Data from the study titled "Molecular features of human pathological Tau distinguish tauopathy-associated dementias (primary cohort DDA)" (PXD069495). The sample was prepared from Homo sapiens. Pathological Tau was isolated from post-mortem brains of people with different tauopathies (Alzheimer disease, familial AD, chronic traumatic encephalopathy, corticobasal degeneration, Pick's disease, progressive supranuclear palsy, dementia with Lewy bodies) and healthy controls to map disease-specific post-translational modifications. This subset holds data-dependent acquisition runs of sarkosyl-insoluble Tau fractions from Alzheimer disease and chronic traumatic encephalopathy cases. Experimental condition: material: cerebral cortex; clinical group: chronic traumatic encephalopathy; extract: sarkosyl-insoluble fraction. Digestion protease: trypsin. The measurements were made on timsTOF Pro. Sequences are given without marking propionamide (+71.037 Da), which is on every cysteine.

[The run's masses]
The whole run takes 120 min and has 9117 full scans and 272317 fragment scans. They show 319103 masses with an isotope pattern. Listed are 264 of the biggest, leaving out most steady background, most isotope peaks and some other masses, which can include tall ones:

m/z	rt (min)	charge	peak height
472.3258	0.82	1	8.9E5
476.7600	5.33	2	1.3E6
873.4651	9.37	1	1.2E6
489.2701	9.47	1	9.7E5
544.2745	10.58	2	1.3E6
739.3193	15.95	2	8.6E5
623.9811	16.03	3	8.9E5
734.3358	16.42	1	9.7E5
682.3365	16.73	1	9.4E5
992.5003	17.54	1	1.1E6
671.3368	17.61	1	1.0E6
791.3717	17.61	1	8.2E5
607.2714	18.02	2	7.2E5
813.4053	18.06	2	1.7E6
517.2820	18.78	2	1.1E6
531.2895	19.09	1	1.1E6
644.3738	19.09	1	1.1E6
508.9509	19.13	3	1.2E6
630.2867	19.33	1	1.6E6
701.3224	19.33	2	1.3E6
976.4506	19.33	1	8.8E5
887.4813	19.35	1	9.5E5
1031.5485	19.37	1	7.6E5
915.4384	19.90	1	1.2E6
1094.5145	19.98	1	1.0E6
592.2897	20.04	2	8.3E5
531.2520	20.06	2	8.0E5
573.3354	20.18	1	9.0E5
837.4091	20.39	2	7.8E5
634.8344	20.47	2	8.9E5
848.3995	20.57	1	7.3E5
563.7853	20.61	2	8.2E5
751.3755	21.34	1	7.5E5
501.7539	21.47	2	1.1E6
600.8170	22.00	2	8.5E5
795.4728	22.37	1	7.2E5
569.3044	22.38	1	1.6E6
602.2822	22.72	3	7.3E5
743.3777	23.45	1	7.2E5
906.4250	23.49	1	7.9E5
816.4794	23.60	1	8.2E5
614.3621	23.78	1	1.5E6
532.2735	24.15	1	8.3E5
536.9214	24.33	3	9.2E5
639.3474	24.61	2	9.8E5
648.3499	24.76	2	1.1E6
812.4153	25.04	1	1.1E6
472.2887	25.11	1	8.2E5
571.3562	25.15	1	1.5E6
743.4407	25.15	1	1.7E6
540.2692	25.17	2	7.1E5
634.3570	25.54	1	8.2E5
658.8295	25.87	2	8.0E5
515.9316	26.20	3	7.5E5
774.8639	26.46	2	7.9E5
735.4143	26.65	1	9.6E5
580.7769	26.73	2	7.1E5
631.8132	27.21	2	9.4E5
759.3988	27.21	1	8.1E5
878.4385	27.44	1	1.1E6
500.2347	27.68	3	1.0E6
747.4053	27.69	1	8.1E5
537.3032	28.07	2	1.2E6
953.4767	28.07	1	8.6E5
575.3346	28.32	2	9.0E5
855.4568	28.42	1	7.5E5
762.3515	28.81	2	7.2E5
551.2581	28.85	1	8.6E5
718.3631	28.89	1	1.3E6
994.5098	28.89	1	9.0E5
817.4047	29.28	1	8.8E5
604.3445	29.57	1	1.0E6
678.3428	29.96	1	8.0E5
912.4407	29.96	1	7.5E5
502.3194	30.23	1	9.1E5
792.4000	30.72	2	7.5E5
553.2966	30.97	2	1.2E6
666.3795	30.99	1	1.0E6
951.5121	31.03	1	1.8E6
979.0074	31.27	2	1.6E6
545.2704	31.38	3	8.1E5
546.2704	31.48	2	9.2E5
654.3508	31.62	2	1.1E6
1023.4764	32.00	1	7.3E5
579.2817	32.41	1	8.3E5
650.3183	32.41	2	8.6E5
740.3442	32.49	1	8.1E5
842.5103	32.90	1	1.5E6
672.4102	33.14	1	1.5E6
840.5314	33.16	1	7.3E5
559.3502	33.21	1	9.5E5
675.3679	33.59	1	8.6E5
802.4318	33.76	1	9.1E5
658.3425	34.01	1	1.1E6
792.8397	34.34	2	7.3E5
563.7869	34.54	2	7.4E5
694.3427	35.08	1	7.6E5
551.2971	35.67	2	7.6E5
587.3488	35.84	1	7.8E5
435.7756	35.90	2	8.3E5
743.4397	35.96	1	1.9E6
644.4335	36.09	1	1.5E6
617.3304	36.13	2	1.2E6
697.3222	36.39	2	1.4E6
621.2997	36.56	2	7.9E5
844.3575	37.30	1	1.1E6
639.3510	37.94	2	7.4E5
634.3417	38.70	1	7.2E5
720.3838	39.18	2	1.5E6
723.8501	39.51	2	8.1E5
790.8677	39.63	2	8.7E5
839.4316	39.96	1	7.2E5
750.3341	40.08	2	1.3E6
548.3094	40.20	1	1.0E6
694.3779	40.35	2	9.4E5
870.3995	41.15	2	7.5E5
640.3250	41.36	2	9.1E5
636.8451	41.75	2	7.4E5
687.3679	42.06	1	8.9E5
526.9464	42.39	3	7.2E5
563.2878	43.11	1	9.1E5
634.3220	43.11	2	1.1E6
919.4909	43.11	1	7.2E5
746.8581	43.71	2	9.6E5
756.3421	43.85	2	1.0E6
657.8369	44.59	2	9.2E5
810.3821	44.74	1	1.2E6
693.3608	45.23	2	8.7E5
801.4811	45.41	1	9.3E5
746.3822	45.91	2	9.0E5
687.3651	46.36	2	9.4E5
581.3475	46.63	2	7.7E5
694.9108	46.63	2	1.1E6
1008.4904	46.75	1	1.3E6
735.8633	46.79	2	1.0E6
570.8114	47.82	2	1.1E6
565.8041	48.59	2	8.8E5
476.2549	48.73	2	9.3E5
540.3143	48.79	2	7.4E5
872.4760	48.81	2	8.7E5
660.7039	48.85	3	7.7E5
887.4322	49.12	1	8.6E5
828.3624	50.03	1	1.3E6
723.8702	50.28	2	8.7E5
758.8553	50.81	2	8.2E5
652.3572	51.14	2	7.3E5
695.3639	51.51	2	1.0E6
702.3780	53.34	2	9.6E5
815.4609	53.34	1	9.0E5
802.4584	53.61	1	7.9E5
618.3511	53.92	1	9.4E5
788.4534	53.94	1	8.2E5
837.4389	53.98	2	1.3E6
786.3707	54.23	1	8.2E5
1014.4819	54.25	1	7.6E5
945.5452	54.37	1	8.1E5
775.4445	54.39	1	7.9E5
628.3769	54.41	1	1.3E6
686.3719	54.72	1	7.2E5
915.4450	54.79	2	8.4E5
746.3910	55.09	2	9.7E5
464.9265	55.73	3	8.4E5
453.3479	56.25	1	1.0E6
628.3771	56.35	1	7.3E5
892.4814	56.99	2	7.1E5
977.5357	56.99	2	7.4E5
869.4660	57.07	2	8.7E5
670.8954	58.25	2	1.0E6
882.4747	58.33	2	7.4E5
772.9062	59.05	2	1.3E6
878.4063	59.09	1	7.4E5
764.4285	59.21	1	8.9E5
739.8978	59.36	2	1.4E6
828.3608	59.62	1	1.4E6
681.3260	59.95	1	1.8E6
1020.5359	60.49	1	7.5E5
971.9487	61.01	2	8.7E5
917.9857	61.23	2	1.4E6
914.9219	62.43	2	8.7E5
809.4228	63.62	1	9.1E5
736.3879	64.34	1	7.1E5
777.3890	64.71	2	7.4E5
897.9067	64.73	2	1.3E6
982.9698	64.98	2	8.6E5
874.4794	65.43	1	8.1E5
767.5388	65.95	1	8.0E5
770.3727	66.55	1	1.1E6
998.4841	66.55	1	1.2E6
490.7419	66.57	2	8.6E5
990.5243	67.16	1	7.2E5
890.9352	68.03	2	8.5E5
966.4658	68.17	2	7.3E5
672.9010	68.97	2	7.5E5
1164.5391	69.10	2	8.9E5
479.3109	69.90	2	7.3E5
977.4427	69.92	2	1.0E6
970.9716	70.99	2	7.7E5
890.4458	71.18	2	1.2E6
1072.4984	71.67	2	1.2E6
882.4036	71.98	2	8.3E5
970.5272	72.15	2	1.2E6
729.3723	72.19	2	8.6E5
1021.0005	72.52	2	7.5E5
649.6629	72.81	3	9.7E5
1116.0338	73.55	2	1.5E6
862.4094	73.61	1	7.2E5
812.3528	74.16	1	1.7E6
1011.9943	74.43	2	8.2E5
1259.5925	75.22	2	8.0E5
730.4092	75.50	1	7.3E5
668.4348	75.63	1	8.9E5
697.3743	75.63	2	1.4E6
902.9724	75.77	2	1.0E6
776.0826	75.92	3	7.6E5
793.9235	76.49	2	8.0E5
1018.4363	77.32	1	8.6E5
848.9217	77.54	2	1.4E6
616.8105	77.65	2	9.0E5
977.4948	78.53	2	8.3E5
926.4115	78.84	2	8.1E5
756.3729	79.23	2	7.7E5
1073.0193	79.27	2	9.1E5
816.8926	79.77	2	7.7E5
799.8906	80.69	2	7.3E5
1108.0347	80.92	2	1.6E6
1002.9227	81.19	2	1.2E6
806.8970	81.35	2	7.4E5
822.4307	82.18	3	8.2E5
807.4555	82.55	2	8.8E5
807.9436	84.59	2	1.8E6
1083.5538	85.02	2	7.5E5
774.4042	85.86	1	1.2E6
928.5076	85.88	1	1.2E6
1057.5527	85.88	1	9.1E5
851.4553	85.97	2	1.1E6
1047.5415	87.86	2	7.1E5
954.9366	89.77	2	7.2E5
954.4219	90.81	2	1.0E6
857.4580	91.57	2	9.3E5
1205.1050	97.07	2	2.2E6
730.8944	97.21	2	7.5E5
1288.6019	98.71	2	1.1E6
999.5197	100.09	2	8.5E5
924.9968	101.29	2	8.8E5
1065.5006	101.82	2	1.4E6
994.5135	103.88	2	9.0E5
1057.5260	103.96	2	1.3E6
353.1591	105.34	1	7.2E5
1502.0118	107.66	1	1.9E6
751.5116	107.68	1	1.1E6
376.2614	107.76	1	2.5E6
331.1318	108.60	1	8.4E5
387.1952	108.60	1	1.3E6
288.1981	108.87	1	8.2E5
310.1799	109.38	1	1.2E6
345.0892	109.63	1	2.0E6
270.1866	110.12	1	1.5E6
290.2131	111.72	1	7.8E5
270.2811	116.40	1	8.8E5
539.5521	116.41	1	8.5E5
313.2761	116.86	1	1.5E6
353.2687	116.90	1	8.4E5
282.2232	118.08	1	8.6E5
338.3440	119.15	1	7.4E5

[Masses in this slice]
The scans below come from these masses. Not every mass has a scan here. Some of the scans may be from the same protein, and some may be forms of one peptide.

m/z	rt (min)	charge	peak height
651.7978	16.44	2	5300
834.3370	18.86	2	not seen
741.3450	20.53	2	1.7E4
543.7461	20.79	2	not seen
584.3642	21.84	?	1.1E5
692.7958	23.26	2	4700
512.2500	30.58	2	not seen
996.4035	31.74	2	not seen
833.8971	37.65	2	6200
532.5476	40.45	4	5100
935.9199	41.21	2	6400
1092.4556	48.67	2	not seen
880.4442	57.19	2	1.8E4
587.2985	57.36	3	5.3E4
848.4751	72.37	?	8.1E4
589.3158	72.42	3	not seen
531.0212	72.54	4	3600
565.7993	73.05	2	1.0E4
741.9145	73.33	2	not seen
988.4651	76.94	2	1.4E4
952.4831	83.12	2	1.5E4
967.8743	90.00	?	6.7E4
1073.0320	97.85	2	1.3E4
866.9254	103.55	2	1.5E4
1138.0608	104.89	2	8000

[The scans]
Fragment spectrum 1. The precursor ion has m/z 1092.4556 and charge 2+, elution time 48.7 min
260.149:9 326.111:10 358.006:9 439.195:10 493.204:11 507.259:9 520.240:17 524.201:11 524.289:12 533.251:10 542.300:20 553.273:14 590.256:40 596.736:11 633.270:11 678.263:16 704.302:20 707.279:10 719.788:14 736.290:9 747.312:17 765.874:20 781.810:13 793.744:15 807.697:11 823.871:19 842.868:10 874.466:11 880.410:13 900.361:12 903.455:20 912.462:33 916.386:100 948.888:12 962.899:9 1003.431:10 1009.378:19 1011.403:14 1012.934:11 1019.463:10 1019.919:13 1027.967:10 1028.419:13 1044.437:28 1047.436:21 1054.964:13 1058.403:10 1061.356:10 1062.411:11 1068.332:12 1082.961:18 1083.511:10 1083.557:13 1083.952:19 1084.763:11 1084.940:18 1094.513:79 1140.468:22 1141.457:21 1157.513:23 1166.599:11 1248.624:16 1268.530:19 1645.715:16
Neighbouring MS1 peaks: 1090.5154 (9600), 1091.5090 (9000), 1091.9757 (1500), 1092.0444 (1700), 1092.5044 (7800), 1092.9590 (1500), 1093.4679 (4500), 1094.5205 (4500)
Fragment annotation:
y4+: 493.204
y5+ +P: 590.256
y6+ +N: 704.302
y8+ +PD: 916.386
y9+ +Q: 1044.437
y10+ +I: 1157.513
y16++: 948.888
b5+: 678.263
b9+: 1140.468
b10+ +Q: 1268.530
b8-H2O+: 1009.378
prec-NH3++: 1083.952
Candidate peptides:
1. CLCTDGYEIQPDNPN[Deamidated]GCK (prob. 0.65)

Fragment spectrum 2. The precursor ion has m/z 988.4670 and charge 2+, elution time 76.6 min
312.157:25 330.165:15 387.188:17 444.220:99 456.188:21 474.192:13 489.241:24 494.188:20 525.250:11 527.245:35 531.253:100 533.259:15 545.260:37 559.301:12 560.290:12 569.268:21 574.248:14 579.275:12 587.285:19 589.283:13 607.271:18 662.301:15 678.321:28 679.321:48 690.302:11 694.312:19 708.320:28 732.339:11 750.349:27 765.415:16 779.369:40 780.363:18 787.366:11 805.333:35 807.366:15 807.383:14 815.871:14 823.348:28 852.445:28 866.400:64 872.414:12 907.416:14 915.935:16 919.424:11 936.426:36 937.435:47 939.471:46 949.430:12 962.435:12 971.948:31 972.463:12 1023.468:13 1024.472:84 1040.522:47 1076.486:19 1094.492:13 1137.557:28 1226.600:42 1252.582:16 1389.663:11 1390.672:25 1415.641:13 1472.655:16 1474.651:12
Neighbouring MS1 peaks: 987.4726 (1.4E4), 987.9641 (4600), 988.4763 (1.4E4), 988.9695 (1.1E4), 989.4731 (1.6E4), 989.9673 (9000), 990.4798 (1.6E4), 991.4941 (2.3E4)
Fragment annotation:
y7+: 765.415
y8+ +S: 852.445
y9+ +S: 939.471
y10+ +T: 1040.522
y11+ +W: 1226.600
y12+ +Y: 1389.663
b4+: 474.192
b5+ +L: 587.285
b6+ +Y: 750.349
b7+ +W: 936.426
b4-H2O+: 456.188
b5-H2O+: 569.268
b6-H2O+: 732.339
internal DTL-H2O: 312.157
internal DTL: 330.165
Candidate peptides:
1. AWDTLYWTSSTTSSITR (prob. 0.90)

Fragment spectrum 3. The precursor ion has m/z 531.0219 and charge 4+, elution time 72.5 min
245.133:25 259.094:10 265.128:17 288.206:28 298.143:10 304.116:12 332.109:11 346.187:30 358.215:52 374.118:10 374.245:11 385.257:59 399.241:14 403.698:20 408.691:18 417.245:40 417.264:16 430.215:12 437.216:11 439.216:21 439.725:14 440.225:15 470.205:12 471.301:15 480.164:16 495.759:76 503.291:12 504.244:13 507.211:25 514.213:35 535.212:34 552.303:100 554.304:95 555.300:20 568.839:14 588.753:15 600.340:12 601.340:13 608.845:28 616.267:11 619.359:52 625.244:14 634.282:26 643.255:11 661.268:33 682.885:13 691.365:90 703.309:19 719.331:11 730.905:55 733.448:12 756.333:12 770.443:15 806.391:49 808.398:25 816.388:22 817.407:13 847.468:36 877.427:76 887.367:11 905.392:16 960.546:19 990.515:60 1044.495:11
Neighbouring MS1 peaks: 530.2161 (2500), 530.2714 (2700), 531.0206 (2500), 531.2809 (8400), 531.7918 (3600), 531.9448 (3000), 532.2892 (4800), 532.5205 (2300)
Fragment annotation:
y2+ +IR: 288.206
y3+ +E: 417.245
y4+ +H: 554.304
y5+ +H: 691.365
y5++: 346.187
y6+ +D: 806.391
y6++: 403.698
y7+ +A: 877.427
y7++: 439.216
y8+ +L: 990.515
y8++: 495.759
y9++ +I: 552.303
y10++ +L: 608.845
y12++ +PF: 730.905
b6+: 661.268
b8+ +PF: 905.392
y3-H2O+: 399.241
y7-H2O++: 430.215
y10-NH3++: 600.340
b5-H2O+: 514.213
b6-H2O+: 643.255
b8-H2O+: 887.367
internal EE: 259.094
internal SDE: 332.109
internal PFL: 358.215
internal DEE: 374.118
internal FLI: 374.245
internal LADH: 437.216
Candidate peptides:
1. SLSDEEPFLILADHHEIR (prob. 0.99)

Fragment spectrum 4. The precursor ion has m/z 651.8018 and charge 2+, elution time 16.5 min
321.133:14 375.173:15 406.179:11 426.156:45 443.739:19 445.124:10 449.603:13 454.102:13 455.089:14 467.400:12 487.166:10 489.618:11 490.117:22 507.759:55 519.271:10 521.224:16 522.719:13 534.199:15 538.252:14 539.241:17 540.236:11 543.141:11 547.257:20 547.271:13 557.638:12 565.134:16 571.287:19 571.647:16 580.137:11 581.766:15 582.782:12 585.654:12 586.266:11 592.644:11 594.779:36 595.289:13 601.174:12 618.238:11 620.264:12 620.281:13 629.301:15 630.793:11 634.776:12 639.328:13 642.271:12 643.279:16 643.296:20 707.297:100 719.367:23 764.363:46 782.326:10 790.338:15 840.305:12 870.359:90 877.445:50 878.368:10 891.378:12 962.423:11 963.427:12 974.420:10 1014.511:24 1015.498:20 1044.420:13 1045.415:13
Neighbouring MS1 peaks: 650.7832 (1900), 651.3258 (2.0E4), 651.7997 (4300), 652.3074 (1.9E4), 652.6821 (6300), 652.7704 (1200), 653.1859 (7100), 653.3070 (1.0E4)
Fragment annotation:
y6+: 764.363
y7+ +I: 877.445
y8+ +H: 1014.511
y8++: 507.759
y9++ +C: 594.779
b3+ +NCH: 426.156
b4+ +I: 539.241
b6+ +NE: 782.326
y9-NH3++: 586.266
internal CLS: 375.173
Candidate peptides:
1. NCHINECLSK (prob. 0.99)

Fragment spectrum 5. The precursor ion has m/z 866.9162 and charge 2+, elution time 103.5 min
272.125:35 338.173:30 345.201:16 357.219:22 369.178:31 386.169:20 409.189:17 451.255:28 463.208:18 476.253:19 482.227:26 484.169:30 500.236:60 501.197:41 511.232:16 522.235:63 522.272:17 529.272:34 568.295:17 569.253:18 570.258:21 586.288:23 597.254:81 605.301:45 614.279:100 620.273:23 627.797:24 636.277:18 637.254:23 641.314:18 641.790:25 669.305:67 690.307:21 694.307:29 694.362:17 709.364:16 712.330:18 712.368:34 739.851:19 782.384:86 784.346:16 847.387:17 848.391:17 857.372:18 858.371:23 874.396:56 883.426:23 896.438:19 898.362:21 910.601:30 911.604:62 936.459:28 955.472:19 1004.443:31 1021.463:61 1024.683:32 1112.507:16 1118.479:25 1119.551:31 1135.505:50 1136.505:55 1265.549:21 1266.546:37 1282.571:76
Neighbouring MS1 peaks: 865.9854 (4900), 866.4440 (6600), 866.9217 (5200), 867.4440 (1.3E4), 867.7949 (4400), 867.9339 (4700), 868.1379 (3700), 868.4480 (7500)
Fragment annotation:
y3+ +TAF: 338.173
y4+ +I: 451.255
y6+ +NF: 712.368
y9+ +PYF: 1119.551
b3+ +GVD: 272.125
b5+ +ID: 500.236
b6+ +N: 614.279
b8+ +PY: 874.396
b9+ +F: 1021.463
b10+ +N: 1135.505
b11+ +F: 1282.571
y6-H2O+: 694.362
b5-H2O+: 482.227
b6-NH3+: 597.254
b7-NH3+: 694.307
b8-NH3+: 857.372
b9-NH3+: 1004.443
b10-NH3+: 1118.479
b11-NH3+: 1265.549
a6+: 586.288
internal FNF: 409.189
internal NFIT: 476.253
internal NPYF: 522.235
internal FNFI: 522.272
internal PYFNF: 669.305
internal PYFNFI: 782.384
b10+ iso1: 1136.505
Candidate peptides:
1. GVDIDNPYFNFITAF (prob. 0.99)

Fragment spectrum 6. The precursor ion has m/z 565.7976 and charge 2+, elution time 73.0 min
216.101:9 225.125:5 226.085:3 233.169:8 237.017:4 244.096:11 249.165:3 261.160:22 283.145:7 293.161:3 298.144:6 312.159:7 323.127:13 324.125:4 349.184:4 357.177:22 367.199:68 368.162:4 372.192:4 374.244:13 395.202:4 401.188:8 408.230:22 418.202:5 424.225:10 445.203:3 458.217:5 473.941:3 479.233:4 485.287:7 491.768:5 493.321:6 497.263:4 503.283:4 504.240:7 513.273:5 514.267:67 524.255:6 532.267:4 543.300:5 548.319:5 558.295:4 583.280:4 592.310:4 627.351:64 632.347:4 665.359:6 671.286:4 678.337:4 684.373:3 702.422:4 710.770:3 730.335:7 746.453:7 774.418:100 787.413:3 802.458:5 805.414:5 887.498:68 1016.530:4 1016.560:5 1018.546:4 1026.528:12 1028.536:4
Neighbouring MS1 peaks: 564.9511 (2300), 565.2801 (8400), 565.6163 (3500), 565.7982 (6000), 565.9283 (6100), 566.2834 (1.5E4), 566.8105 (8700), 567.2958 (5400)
Fragment annotation:
y3+ +YGK: 367.199
y4+ +F: 514.267
y5+ +L: 627.351
y6+ +F: 774.418
y7+ +L: 887.498
b2+ +NE: 244.096
b3+ +L: 357.177
b4+ +F: 504.240
b2-H2O+: 226.085
a2+: 216.101
internal LF: 261.160
internal FYG: 368.162
internal LFL: 374.244
internal FLF: 408.230
internal LFY: 424.225
Candidate peptides:
1. NELFLFYGK (prob. 0.99)

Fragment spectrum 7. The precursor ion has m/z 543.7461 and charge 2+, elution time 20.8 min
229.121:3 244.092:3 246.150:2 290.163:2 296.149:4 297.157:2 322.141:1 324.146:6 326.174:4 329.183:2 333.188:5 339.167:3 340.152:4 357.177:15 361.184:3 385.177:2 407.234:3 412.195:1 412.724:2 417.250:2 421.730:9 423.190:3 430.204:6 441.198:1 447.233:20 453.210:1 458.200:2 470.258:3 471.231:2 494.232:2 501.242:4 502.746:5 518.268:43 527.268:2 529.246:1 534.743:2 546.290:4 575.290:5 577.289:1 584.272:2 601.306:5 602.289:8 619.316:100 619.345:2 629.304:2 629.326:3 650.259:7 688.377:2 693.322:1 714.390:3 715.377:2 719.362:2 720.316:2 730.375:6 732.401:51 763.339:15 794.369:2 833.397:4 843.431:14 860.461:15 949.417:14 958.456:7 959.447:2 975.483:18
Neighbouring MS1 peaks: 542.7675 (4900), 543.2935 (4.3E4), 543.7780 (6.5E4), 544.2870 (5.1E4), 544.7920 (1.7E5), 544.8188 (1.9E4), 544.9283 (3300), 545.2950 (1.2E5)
Fragment annotation:
y3+ +GER: 361.184
y5+ +CD: 650.259
y6+ +L: 763.339
y7+ +W: 949.417
b2+ +HW: 324.146
y4-H2O+: 458.200
a2+: 296.149
prec-H2O++: 534.743
Candidate peptides:
1. HWLCDGER (prob. 0.90)

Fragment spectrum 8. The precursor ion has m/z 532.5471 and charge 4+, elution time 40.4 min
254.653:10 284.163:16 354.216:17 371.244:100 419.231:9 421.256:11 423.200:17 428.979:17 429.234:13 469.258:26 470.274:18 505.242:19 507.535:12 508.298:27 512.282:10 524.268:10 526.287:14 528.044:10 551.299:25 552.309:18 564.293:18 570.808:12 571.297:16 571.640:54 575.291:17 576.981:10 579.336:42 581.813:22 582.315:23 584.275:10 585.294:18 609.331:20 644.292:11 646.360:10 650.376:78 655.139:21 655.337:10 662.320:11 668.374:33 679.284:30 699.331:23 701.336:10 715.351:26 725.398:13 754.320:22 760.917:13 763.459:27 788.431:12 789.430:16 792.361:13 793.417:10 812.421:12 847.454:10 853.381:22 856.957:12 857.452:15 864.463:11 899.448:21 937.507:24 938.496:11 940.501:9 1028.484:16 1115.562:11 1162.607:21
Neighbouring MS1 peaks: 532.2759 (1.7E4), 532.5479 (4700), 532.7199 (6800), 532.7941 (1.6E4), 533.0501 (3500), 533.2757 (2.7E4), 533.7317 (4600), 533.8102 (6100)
Fragment annotation:
y3+ +PVR: 371.244
y4+ +H: 508.298
y4++: 254.653
y5+ +A: 579.336
y6+ +A: 650.376
y7+ +L: 763.459
y8+ +C: 937.507
y8++: 469.258
y10+ +PQ: 1162.607
y10++: 581.813
y14++: 788.431
y15++ +H: 856.957
y15+++: 571.640
b5+: 552.309
b6+ +G: 609.331
b8++ +ID: 419.231
y3-NH3+: 354.216
b3-H2O+: 284.163
prec-H2O++++: 528.044
internal IIHG: 421.256
internal HGID: 423.200
y10++ iso1: 582.315
y15++ iso1: 857.452
Candidate peptides:
1. TSIIHGIDKPQCLAAHPVR (prob. 0.99)

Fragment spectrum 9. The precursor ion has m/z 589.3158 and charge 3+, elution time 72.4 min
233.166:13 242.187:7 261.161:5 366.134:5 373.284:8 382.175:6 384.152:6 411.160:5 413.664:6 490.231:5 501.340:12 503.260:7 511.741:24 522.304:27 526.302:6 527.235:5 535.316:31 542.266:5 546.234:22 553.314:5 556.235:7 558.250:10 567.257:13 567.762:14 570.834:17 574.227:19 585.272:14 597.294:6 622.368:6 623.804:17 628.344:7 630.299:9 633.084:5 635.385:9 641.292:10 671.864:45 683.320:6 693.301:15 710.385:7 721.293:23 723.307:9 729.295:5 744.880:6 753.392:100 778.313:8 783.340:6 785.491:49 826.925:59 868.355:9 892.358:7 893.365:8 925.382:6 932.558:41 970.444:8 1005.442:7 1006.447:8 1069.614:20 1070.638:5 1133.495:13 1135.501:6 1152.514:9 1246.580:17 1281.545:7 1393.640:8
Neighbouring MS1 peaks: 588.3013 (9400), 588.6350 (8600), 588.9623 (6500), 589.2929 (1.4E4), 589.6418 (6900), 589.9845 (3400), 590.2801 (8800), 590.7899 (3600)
Fragment annotation:
y3+ +LIK: 373.284
y4+ +Q: 501.340
y7+ +GNI: 785.491
y8+ +F: 932.558
y9+ +H: 1069.614
y9++: 535.316
y10++ +A: 570.834
y11++ +D: 628.344
y12++ +S: 671.864
y13++ +Y: 753.392
y14++ +F: 826.925
b2+ +IF: 261.161
b10+: 1152.514
b12+ +IQ: 1393.640
y2-H2O+: 242.187
b10-NH3+: 1135.501
b10-H2O++: 567.762
b13-H2O++: 744.880
a2+: 233.166
internal SDAH: 411.160
Candidate peptides:
1. IFYSDAHFGNIQLIK (prob. 0.99)

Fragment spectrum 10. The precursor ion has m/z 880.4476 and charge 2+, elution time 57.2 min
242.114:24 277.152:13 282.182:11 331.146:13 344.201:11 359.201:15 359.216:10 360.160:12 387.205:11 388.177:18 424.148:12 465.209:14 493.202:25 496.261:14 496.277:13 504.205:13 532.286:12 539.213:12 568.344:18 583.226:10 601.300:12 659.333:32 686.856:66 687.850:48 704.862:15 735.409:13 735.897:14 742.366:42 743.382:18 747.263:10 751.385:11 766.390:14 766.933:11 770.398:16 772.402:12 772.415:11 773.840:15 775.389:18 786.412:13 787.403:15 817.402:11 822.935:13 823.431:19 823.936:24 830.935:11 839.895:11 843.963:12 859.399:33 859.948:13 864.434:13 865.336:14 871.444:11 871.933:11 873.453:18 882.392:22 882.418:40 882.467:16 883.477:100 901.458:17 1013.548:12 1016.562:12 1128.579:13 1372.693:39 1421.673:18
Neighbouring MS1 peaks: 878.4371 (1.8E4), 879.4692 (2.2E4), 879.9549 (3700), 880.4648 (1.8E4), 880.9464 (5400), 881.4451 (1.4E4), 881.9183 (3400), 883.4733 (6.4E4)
Fragment annotation:
y3+ +PSR: 359.201
y4+ +H: 496.261
y5+ +Y: 659.333
y6+ +I: 772.415
y8+ +LQ: 1013.548
y9+ +D: 1128.579
y11+ +PF: 1372.693
y11++: 686.856
y13++ +AQ: 786.412
b4+: 388.177
y7-H2O+: 882.467
y12-NH3++: 742.366
b3-H2O+: 242.114
prec-H2O++: 871.444
prec-NH3++: 871.933
internal PFDLQ: 601.300
Candidate peptides:
1. TSAQPFDLQIYHPSR (prob. 0.99)

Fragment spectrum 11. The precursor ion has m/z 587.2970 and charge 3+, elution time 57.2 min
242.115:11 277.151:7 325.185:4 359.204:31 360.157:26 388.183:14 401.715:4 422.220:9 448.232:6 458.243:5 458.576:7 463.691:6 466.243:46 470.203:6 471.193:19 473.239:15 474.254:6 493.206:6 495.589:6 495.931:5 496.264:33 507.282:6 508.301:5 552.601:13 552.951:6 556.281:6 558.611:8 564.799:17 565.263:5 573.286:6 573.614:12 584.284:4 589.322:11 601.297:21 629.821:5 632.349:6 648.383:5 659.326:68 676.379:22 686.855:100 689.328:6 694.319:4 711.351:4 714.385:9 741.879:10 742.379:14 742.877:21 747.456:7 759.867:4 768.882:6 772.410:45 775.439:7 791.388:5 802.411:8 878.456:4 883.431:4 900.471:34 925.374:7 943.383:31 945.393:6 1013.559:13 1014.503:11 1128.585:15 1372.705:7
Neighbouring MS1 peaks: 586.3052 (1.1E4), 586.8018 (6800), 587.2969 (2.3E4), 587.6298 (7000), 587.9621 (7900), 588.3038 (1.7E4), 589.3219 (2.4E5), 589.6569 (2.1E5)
The same neutral mass as scan 10, at another charge and at about the same time. Shared peaks include that scan's y3+, y4+, y5+, y6+, y8+, y9+, y11+ and y11++.
Fragment annotation:
y3+ +PSR: 359.204
y4+ +H: 496.264
y5+ +Y: 659.326
y6+ +I: 772.410
y7+ +Q: 900.471
y8+ +L: 1013.559
y8++: 507.282
y9+ +D: 1128.585
y9++: 564.799
y11+ +PF: 1372.705
y11++: 686.855
b4+: 388.183
y9-NH3++: 556.281
y10-NH3++: 629.821
y12-H2O++: 741.879
y12-NH3++: 742.379
b3-H2O+: 242.115
internal PFD: 360.157
internal PFDL: 473.239
internal PFDLQ: 601.297
internal PFDLQI: 714.385
y12-NH3++ iso1: 742.877
Candidate peptides:
1. TSAQPFDLQIYHPSR (prob. 0.99)

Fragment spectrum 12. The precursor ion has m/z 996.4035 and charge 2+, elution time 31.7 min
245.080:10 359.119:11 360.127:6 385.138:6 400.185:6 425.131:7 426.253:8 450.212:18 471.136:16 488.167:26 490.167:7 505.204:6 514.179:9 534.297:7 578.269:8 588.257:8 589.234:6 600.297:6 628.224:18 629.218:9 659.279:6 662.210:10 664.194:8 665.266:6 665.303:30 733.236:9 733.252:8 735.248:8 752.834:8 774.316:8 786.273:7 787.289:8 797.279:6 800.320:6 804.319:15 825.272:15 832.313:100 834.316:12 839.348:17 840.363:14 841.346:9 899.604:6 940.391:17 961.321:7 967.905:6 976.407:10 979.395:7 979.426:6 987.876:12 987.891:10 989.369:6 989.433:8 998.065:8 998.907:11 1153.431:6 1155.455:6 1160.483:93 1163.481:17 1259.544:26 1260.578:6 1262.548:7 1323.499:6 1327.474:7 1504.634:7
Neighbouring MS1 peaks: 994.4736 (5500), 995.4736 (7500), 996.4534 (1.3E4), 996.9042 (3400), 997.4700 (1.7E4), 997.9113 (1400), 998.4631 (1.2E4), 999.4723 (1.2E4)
Fragment annotation:
y3+ +TCR: 450.212
y4+ +Q: 578.269
y5+ +S: 665.303
y6+ +C: 839.348
y7+ +T: 940.391
y9+ +YG: 1160.483
y10+ +V: 1259.544
y12+ +CA: 1504.634
y12++: 752.834
b3+ +DQD: 359.119
b4+ +E: 488.167
b5+ +C: 662.210
b6+ +A: 733.252
b7+ +V: 832.313
b10+ +YGT: 1153.431
b11+ +C: 1327.474
y8-H2O+: 979.395
b4-NH3+: 471.136
a7+: 804.319
prec-NH3++: 987.891
Candidate peptides:
1. DQDECAVYGTCSQTCR (prob. 0.99)

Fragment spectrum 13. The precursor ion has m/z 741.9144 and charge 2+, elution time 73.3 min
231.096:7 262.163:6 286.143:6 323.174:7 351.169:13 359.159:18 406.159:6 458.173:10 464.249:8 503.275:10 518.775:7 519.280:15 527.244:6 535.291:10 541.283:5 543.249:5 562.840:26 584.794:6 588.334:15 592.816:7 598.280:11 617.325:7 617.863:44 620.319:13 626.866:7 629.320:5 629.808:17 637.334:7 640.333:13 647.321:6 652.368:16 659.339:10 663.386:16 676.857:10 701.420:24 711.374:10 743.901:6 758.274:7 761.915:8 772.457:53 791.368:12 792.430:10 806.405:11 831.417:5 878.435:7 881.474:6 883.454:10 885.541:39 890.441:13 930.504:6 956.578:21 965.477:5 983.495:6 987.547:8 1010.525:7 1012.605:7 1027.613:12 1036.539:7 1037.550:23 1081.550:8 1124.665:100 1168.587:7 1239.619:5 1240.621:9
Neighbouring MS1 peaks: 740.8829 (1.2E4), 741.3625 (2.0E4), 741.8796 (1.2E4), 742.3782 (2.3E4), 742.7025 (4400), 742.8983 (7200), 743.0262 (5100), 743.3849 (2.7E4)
Fragment annotation:
y5+: 588.334
y6+ +L: 701.420
y7+ +A: 772.457
y8+ +L: 885.541
y9+ +A: 956.578
y10+ +A: 1027.613
y11+ +P: 1124.665
y11++: 562.840
y12++ +Q: 626.866
b2+ +TE: 231.096
b3+ +Q: 359.159
b5+ +PA: 527.244
b6+ +A: 598.280
b7+ +L: 711.374
b10+ +ALD: 1010.525
y12-H2O++: 617.863
Candidate peptides:
1. TEQPAALALDLVNK (prob. 0.99)

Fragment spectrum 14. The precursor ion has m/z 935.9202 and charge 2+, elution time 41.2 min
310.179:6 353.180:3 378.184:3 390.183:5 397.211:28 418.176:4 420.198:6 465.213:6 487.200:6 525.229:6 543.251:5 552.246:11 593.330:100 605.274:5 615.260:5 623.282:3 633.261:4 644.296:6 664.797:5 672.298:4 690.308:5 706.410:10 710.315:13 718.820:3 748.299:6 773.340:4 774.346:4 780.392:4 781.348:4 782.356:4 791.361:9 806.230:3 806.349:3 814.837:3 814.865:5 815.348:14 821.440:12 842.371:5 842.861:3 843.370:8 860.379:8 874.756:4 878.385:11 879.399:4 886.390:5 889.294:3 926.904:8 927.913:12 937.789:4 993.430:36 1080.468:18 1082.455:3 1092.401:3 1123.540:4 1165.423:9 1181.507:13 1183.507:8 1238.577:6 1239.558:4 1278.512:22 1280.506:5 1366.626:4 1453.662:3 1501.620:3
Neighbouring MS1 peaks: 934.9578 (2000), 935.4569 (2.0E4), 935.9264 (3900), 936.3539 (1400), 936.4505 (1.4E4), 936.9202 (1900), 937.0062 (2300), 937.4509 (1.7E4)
Fragment annotation:
y2+ +YK: 310.179
y3+ +S: 397.211
y5+ +PV: 593.330
y6+ +L: 706.410
y7+ +D: 821.440
y9+ +CQ: 1123.540
y10+ +D: 1238.577
y11+ +Q: 1366.626
y12+ +S: 1453.662
y14++ +GC: 842.861
y15++ +S: 886.390
b4+: 418.176
b6+ +SQ: 633.261
b7+ +D: 748.299
b10+ +CQD: 1165.423
b11+ +L: 1278.512
y12-NH3++: 718.820
b5-H2O+: 487.200
b6-H2O+: 615.260
a4+: 390.183
a6+: 605.274
prec-H2O++: 926.904
Candidate peptides:
1. VSGCSQDCQDLPVSYK (prob. 0.99)
Likely interfering peptide: ELAGGDFTSPDASASSCGK (2+), giving y4+ 465.213, y5+ 552.246, y6+ 623.282, b7+ 690.308, y7+ 710.315, y8+ 781.348, b8+ 791.361, b9+ 878.385, y10+ 993.430, y11+ 1080.468, y12+ 1181.507

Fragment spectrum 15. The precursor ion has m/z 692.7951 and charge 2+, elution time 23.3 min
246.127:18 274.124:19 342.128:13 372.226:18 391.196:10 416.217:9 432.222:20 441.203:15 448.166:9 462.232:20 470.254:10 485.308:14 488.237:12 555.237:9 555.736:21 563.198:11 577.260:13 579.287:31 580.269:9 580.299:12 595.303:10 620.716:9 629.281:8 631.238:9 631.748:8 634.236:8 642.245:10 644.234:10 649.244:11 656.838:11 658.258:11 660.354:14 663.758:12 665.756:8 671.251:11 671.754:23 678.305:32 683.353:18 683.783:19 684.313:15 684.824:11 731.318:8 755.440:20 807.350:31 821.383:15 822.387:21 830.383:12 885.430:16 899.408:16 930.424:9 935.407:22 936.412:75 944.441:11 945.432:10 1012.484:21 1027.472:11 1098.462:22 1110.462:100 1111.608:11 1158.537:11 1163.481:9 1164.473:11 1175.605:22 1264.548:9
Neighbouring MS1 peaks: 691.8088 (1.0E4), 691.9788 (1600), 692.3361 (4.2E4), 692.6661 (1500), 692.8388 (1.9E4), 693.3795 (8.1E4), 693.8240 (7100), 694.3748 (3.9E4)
Fragment annotation:
y3+ +QER: 432.222
y4+ +F: 579.287
y6+ +QN: 821.383
y7+ +D: 936.412
y8+ +C: 1110.462
y8++: 555.736
b2+ +CV: 274.124
b3+ +C: 448.166
b4+ +D: 563.198
a2+: 246.127
prec-NH3++: 683.783
y6+ iso1: 822.387
Candidate peptides:
1. CVCDQNFQER picked at isotope +1 (prob. 0.98)

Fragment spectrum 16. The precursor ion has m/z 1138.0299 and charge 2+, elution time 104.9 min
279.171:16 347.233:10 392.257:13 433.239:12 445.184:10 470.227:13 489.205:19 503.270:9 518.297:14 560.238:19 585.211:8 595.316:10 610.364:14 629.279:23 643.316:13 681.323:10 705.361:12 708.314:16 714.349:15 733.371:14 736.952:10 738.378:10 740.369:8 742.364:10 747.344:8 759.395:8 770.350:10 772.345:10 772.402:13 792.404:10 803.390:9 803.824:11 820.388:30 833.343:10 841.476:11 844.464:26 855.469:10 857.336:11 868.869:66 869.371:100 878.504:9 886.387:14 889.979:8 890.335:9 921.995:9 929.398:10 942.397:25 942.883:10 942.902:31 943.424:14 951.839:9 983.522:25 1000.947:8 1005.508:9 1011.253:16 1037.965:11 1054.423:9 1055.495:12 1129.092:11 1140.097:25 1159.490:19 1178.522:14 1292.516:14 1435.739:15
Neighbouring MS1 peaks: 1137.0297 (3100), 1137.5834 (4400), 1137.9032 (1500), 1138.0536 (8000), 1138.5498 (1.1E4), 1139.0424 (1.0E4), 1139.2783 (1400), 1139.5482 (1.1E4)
Fragment annotation:
y2+ +IF: 279.171
y3+ +I: 392.257
y5+ +AF: 610.364
y8+ +PFE: 983.522
b6+: 629.279
b12+: 1292.516
b11-H2O+: 1159.490
Candidate peptides:
1. LDVDGESCTSVDPFEAFIIF (prob. 0.90)

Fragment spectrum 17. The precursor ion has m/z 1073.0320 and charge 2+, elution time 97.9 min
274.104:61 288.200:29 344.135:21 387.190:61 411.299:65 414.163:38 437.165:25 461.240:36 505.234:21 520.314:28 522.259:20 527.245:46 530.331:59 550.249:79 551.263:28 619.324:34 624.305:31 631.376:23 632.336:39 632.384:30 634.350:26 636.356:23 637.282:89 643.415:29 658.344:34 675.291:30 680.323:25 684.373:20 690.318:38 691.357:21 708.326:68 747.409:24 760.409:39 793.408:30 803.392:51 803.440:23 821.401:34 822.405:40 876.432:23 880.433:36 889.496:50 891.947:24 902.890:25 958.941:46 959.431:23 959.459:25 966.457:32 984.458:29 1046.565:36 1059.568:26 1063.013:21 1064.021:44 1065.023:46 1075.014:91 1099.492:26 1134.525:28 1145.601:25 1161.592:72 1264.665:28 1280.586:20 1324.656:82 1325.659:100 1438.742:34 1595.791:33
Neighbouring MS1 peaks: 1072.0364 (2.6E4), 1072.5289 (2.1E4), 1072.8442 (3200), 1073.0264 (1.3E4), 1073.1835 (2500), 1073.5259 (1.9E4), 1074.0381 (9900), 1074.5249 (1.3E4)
Fragment annotation:
y2+ +IR: 288.200
y4+ +EI: 530.331
y5+ +I: 643.415
y9+: 1046.565
y10+ +D: 1161.592
y11+ +Y: 1324.656
y14+ +SAL: 1595.791
b3+ +SDA: 274.104
b4+ +I: 387.190
b5+ +Y: 550.249
b6+ +S: 637.282
b7+ +A: 708.326
b8+ +L: 821.401
b9+ +Y: 984.458
b10+ +D: 1099.492
b7-H2O+: 690.318
b8-H2O+: 803.392
b9-H2O+: 966.457
a5+: 522.259
a7+: 680.323
a8+: 793.408
prec-H2O++: 1064.021
internal YDGT: 437.165
y11+ iso1: 1325.659
Candidate peptides:
1. SDAIYSALYDGTNMIEIIR (prob. 0.99)

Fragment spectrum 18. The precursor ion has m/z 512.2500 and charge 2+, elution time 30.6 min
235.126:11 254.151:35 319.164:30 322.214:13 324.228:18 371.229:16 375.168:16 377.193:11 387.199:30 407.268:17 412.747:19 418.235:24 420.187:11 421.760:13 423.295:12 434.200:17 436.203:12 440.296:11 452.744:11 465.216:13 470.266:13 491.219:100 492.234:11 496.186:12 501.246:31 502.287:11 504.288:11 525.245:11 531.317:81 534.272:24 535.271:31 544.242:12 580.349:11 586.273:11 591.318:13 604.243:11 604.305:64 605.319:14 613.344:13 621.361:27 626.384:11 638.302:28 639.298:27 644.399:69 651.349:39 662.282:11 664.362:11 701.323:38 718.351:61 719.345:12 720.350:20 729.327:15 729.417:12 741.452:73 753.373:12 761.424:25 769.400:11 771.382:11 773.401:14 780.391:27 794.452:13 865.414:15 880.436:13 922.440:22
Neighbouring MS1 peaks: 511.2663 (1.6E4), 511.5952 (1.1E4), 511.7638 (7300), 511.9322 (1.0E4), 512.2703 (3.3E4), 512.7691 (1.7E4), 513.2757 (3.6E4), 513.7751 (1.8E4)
Fragment annotation:
y4+: 434.200
y5+ +G: 491.219
y6+ +L: 604.305
y7+ +N: 718.351
y8+ +F: 865.414
y9+ +G: 922.440
b4+: 420.187
y7-NH3+: 701.323
Candidate peptides:
1. TGFNLGSDGR (prob. 0.99)

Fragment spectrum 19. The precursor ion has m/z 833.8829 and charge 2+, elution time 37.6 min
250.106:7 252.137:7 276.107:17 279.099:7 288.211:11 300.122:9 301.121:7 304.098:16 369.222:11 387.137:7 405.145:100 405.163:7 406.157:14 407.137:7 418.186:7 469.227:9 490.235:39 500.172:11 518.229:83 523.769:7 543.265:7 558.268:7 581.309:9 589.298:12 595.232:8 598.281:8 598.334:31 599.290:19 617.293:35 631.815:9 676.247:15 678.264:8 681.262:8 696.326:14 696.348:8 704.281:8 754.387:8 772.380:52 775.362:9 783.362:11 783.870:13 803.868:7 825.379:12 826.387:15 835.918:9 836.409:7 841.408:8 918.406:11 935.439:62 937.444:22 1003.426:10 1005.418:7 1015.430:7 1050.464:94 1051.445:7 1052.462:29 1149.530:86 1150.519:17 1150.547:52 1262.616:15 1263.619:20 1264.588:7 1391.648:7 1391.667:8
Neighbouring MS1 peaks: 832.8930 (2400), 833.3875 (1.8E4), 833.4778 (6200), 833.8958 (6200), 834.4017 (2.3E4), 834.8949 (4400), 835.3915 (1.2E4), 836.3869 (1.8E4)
Fragment annotation:
y5+: 598.334
y6+ +C: 772.380
y7+ +Y: 935.439
y8+ +D: 1050.464
y9+ +V: 1149.530
y10+ +I: 1262.616
y10++: 631.815
y11+ +E: 1391.667
y11++: 696.326
y12++ +C: 783.362
b3+ +TCE: 405.145
b4+ +I: 518.229
b5+ +V: 617.293
b11++: 704.281
y5-NH3+: 581.309
y7-NH3+: 918.406
b3-H2O+: 387.137
b5-H2O+: 599.290
a4+: 490.235
a5+: 589.298
prec-NH3++: 825.379
internal DY: 279.099
internal CE: 304.098
y12++ iso1: 783.870
y10+ iso1: 1263.619
Candidate peptides:
1. TCEIVDYCSNHLK (prob. 0.99)

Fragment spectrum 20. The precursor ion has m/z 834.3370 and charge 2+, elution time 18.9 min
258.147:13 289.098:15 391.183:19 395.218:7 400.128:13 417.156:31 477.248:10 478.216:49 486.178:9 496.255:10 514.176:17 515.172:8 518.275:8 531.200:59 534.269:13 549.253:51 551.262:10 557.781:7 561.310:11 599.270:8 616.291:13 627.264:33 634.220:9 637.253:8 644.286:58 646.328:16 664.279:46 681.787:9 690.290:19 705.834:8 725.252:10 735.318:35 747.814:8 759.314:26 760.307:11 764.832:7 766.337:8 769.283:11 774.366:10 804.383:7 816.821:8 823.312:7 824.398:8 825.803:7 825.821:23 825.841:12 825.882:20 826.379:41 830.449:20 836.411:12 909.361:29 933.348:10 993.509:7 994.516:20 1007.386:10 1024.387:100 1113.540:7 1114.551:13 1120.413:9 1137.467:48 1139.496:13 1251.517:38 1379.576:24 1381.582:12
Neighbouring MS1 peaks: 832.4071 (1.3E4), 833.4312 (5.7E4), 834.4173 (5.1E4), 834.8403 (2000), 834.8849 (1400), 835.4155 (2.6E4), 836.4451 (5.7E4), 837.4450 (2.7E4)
Fragment annotation:
y3+ +DEK: 391.183
y4+ +S: 478.216
y5+ +A: 549.253
y6+ +D: 664.279
y7+ +A: 735.318
y8+ +C: 909.361
y9+ +D: 1024.387
y10+ +I: 1137.467
y11+ +N: 1251.517
y12+ +Q: 1379.576
y12++: 690.290
b2+ +CN: 289.098
b3+ +Q: 417.156
b4+ +N: 531.200
b5+ +I: 644.286
b6+ +D: 759.314
b7+ +C: 933.348
y2-H2O+: 258.147
y12-NH3++: 681.787
b3-NH3+: 400.128
b4-NH3+: 514.176
b5-NH3+: 627.264
a5+: 616.291
prec-NH3++: 825.821
Candidate peptides:
1. CNQNIDCADASDEK (prob. 0.99)

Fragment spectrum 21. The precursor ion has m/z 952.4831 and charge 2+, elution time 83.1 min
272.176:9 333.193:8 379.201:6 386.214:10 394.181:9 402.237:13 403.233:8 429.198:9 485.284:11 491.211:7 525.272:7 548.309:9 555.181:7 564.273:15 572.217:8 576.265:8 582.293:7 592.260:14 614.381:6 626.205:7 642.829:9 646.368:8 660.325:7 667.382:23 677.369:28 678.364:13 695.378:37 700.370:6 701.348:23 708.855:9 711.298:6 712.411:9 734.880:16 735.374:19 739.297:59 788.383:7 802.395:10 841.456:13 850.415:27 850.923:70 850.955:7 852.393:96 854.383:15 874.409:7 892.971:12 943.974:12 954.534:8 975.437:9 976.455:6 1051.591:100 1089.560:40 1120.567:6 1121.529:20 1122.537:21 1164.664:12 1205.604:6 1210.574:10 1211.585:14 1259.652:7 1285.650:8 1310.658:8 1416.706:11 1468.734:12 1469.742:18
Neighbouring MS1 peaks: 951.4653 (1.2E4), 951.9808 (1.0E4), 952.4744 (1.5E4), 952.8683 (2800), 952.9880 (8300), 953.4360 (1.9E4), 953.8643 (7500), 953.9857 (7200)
Fragment annotation:
y2+ +PR: 272.176
y3+ +N: 386.214
y4+ +V: 485.284
y6+ +NL: 712.411
y7+ +E: 841.456
y8+ +I: 954.534
y9+ +P: 1051.591
y10+ +I: 1164.664
y13++ +EYM[Oxidation]: 802.395
b4+: 429.198
b5+ +Y: 592.260
b6+ +M[Oxidation]: 739.297
b7+ +I: 852.393
y6-NH3+: 695.378
y14-H2O++: 850.923
b7-CH4SO+: 788.383
a6+: 711.298
Candidate peptides:
1. IADEYM[Oxidation]IPIENLVNPR picked at isotope +1 (prob. 0.99)

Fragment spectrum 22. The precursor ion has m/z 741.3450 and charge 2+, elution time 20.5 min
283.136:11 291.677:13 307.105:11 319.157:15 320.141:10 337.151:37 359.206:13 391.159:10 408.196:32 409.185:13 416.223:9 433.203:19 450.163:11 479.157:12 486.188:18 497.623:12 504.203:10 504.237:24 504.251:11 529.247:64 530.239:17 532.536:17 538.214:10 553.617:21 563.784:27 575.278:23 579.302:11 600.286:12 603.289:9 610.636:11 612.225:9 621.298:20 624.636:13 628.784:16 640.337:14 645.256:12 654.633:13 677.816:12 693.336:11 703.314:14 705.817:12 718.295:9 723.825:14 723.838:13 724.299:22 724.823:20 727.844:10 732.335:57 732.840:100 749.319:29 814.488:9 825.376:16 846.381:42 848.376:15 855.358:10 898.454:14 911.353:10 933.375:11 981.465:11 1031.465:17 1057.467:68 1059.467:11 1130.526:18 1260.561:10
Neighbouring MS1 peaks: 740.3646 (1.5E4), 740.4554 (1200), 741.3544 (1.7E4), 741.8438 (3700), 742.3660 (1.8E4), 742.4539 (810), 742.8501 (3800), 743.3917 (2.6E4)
Fragment annotation:
y3+ +DGK: 319.157
y4+ +N: 433.203
y5+ +A: 504.237
y6+ +A: 575.278
y7+ +C: 749.319
y8+ +P: 846.381
y10+ +PN: 1057.467
y10++: 529.247
y12++ +QA: 628.784
b3-NH3+: 337.151
b5-H2O+: 504.251
b10-H2O+: 1031.465
b12-H2O+: 1260.561
prec-H2O++: 732.335
prec-NH3++: 732.840
internal APN: 283.136
Candidate peptides:
1. QPQAPNPCAANDGK (prob. 0.99)

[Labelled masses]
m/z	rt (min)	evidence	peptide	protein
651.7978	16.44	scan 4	NCHINECLSK	LRP1B
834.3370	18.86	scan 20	CNQNIDCADASDEK	LRP1B
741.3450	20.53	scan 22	QPQAPNPCAANDGK	LRP1B
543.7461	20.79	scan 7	HWLCDGER	LRP1B
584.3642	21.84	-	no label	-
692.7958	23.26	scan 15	CVCDQNFQER picked at isotope +1	LRP1B
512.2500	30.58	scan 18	TGFNLGSDGR	LRP1B
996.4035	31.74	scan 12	DQDECAVYGTCSQTCR	LRP1B
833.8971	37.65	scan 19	TCEIVDYCSNHLK	LRP1B
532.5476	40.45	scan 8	TSIIHGIDKPQCLAAHPVR	LRP1B
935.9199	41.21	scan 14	VSGCSQDCQDLPVSYK	LRP1B
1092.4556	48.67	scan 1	CLCTDGYEIQPDNPN[Deamidated]GCK (uncertain)	LRP1B, if the peptide is right
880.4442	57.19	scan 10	TSAQPFDLQIYHPSR	LRP1B
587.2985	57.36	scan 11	TSAQPFDLQIYHPSR	LRP1B
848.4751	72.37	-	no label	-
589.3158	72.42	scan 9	IFYSDAHFGNIQLIK	LRP1B
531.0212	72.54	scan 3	SLSDEEPFLILADHHEIR	LRP1B
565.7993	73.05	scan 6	NELFLFYGK	LRP1B
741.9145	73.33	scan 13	TEQPAALALDLVNK	LRP1B
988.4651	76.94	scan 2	AWDTLYWTSSTTSSITR	LRP1B
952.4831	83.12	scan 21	IADEYM[Oxidation]IPIENLVNPR picked at isotope +1	LRP1B
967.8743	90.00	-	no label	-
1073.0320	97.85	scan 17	SDAIYSALYDGTNMIEIIR	LRP1B
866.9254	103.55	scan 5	GVDIDNPYFNFITAF	LRP1B
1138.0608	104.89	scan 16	LDVDGESCTSVDPFEAFIIF	LRP1B

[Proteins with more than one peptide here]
- Scans 2, 3, 4, 5, 6, 7, 8, 9, 10, 11, 12, 13, 14, 15, 16, 17, 18, 19, 20, 21 and 22: 20 peptides of Low-density lipoprotein receptor-related protein 1B (LRP1B, Q9NZR2). These scans cover residues 155-170, 369-382, 505-514, 521-529, 544-559, 1211-1223, 1245-1264, 1446-1464, 1509-1537, 1586-1600, 1686-1704, 2241-2255, 2279-2295, 2610-2623, 2778-2785, 2924-2933, 2935-2950, 3009-3026 and 3867-3876 of its 4599 residues. Scan 1 may belong here too.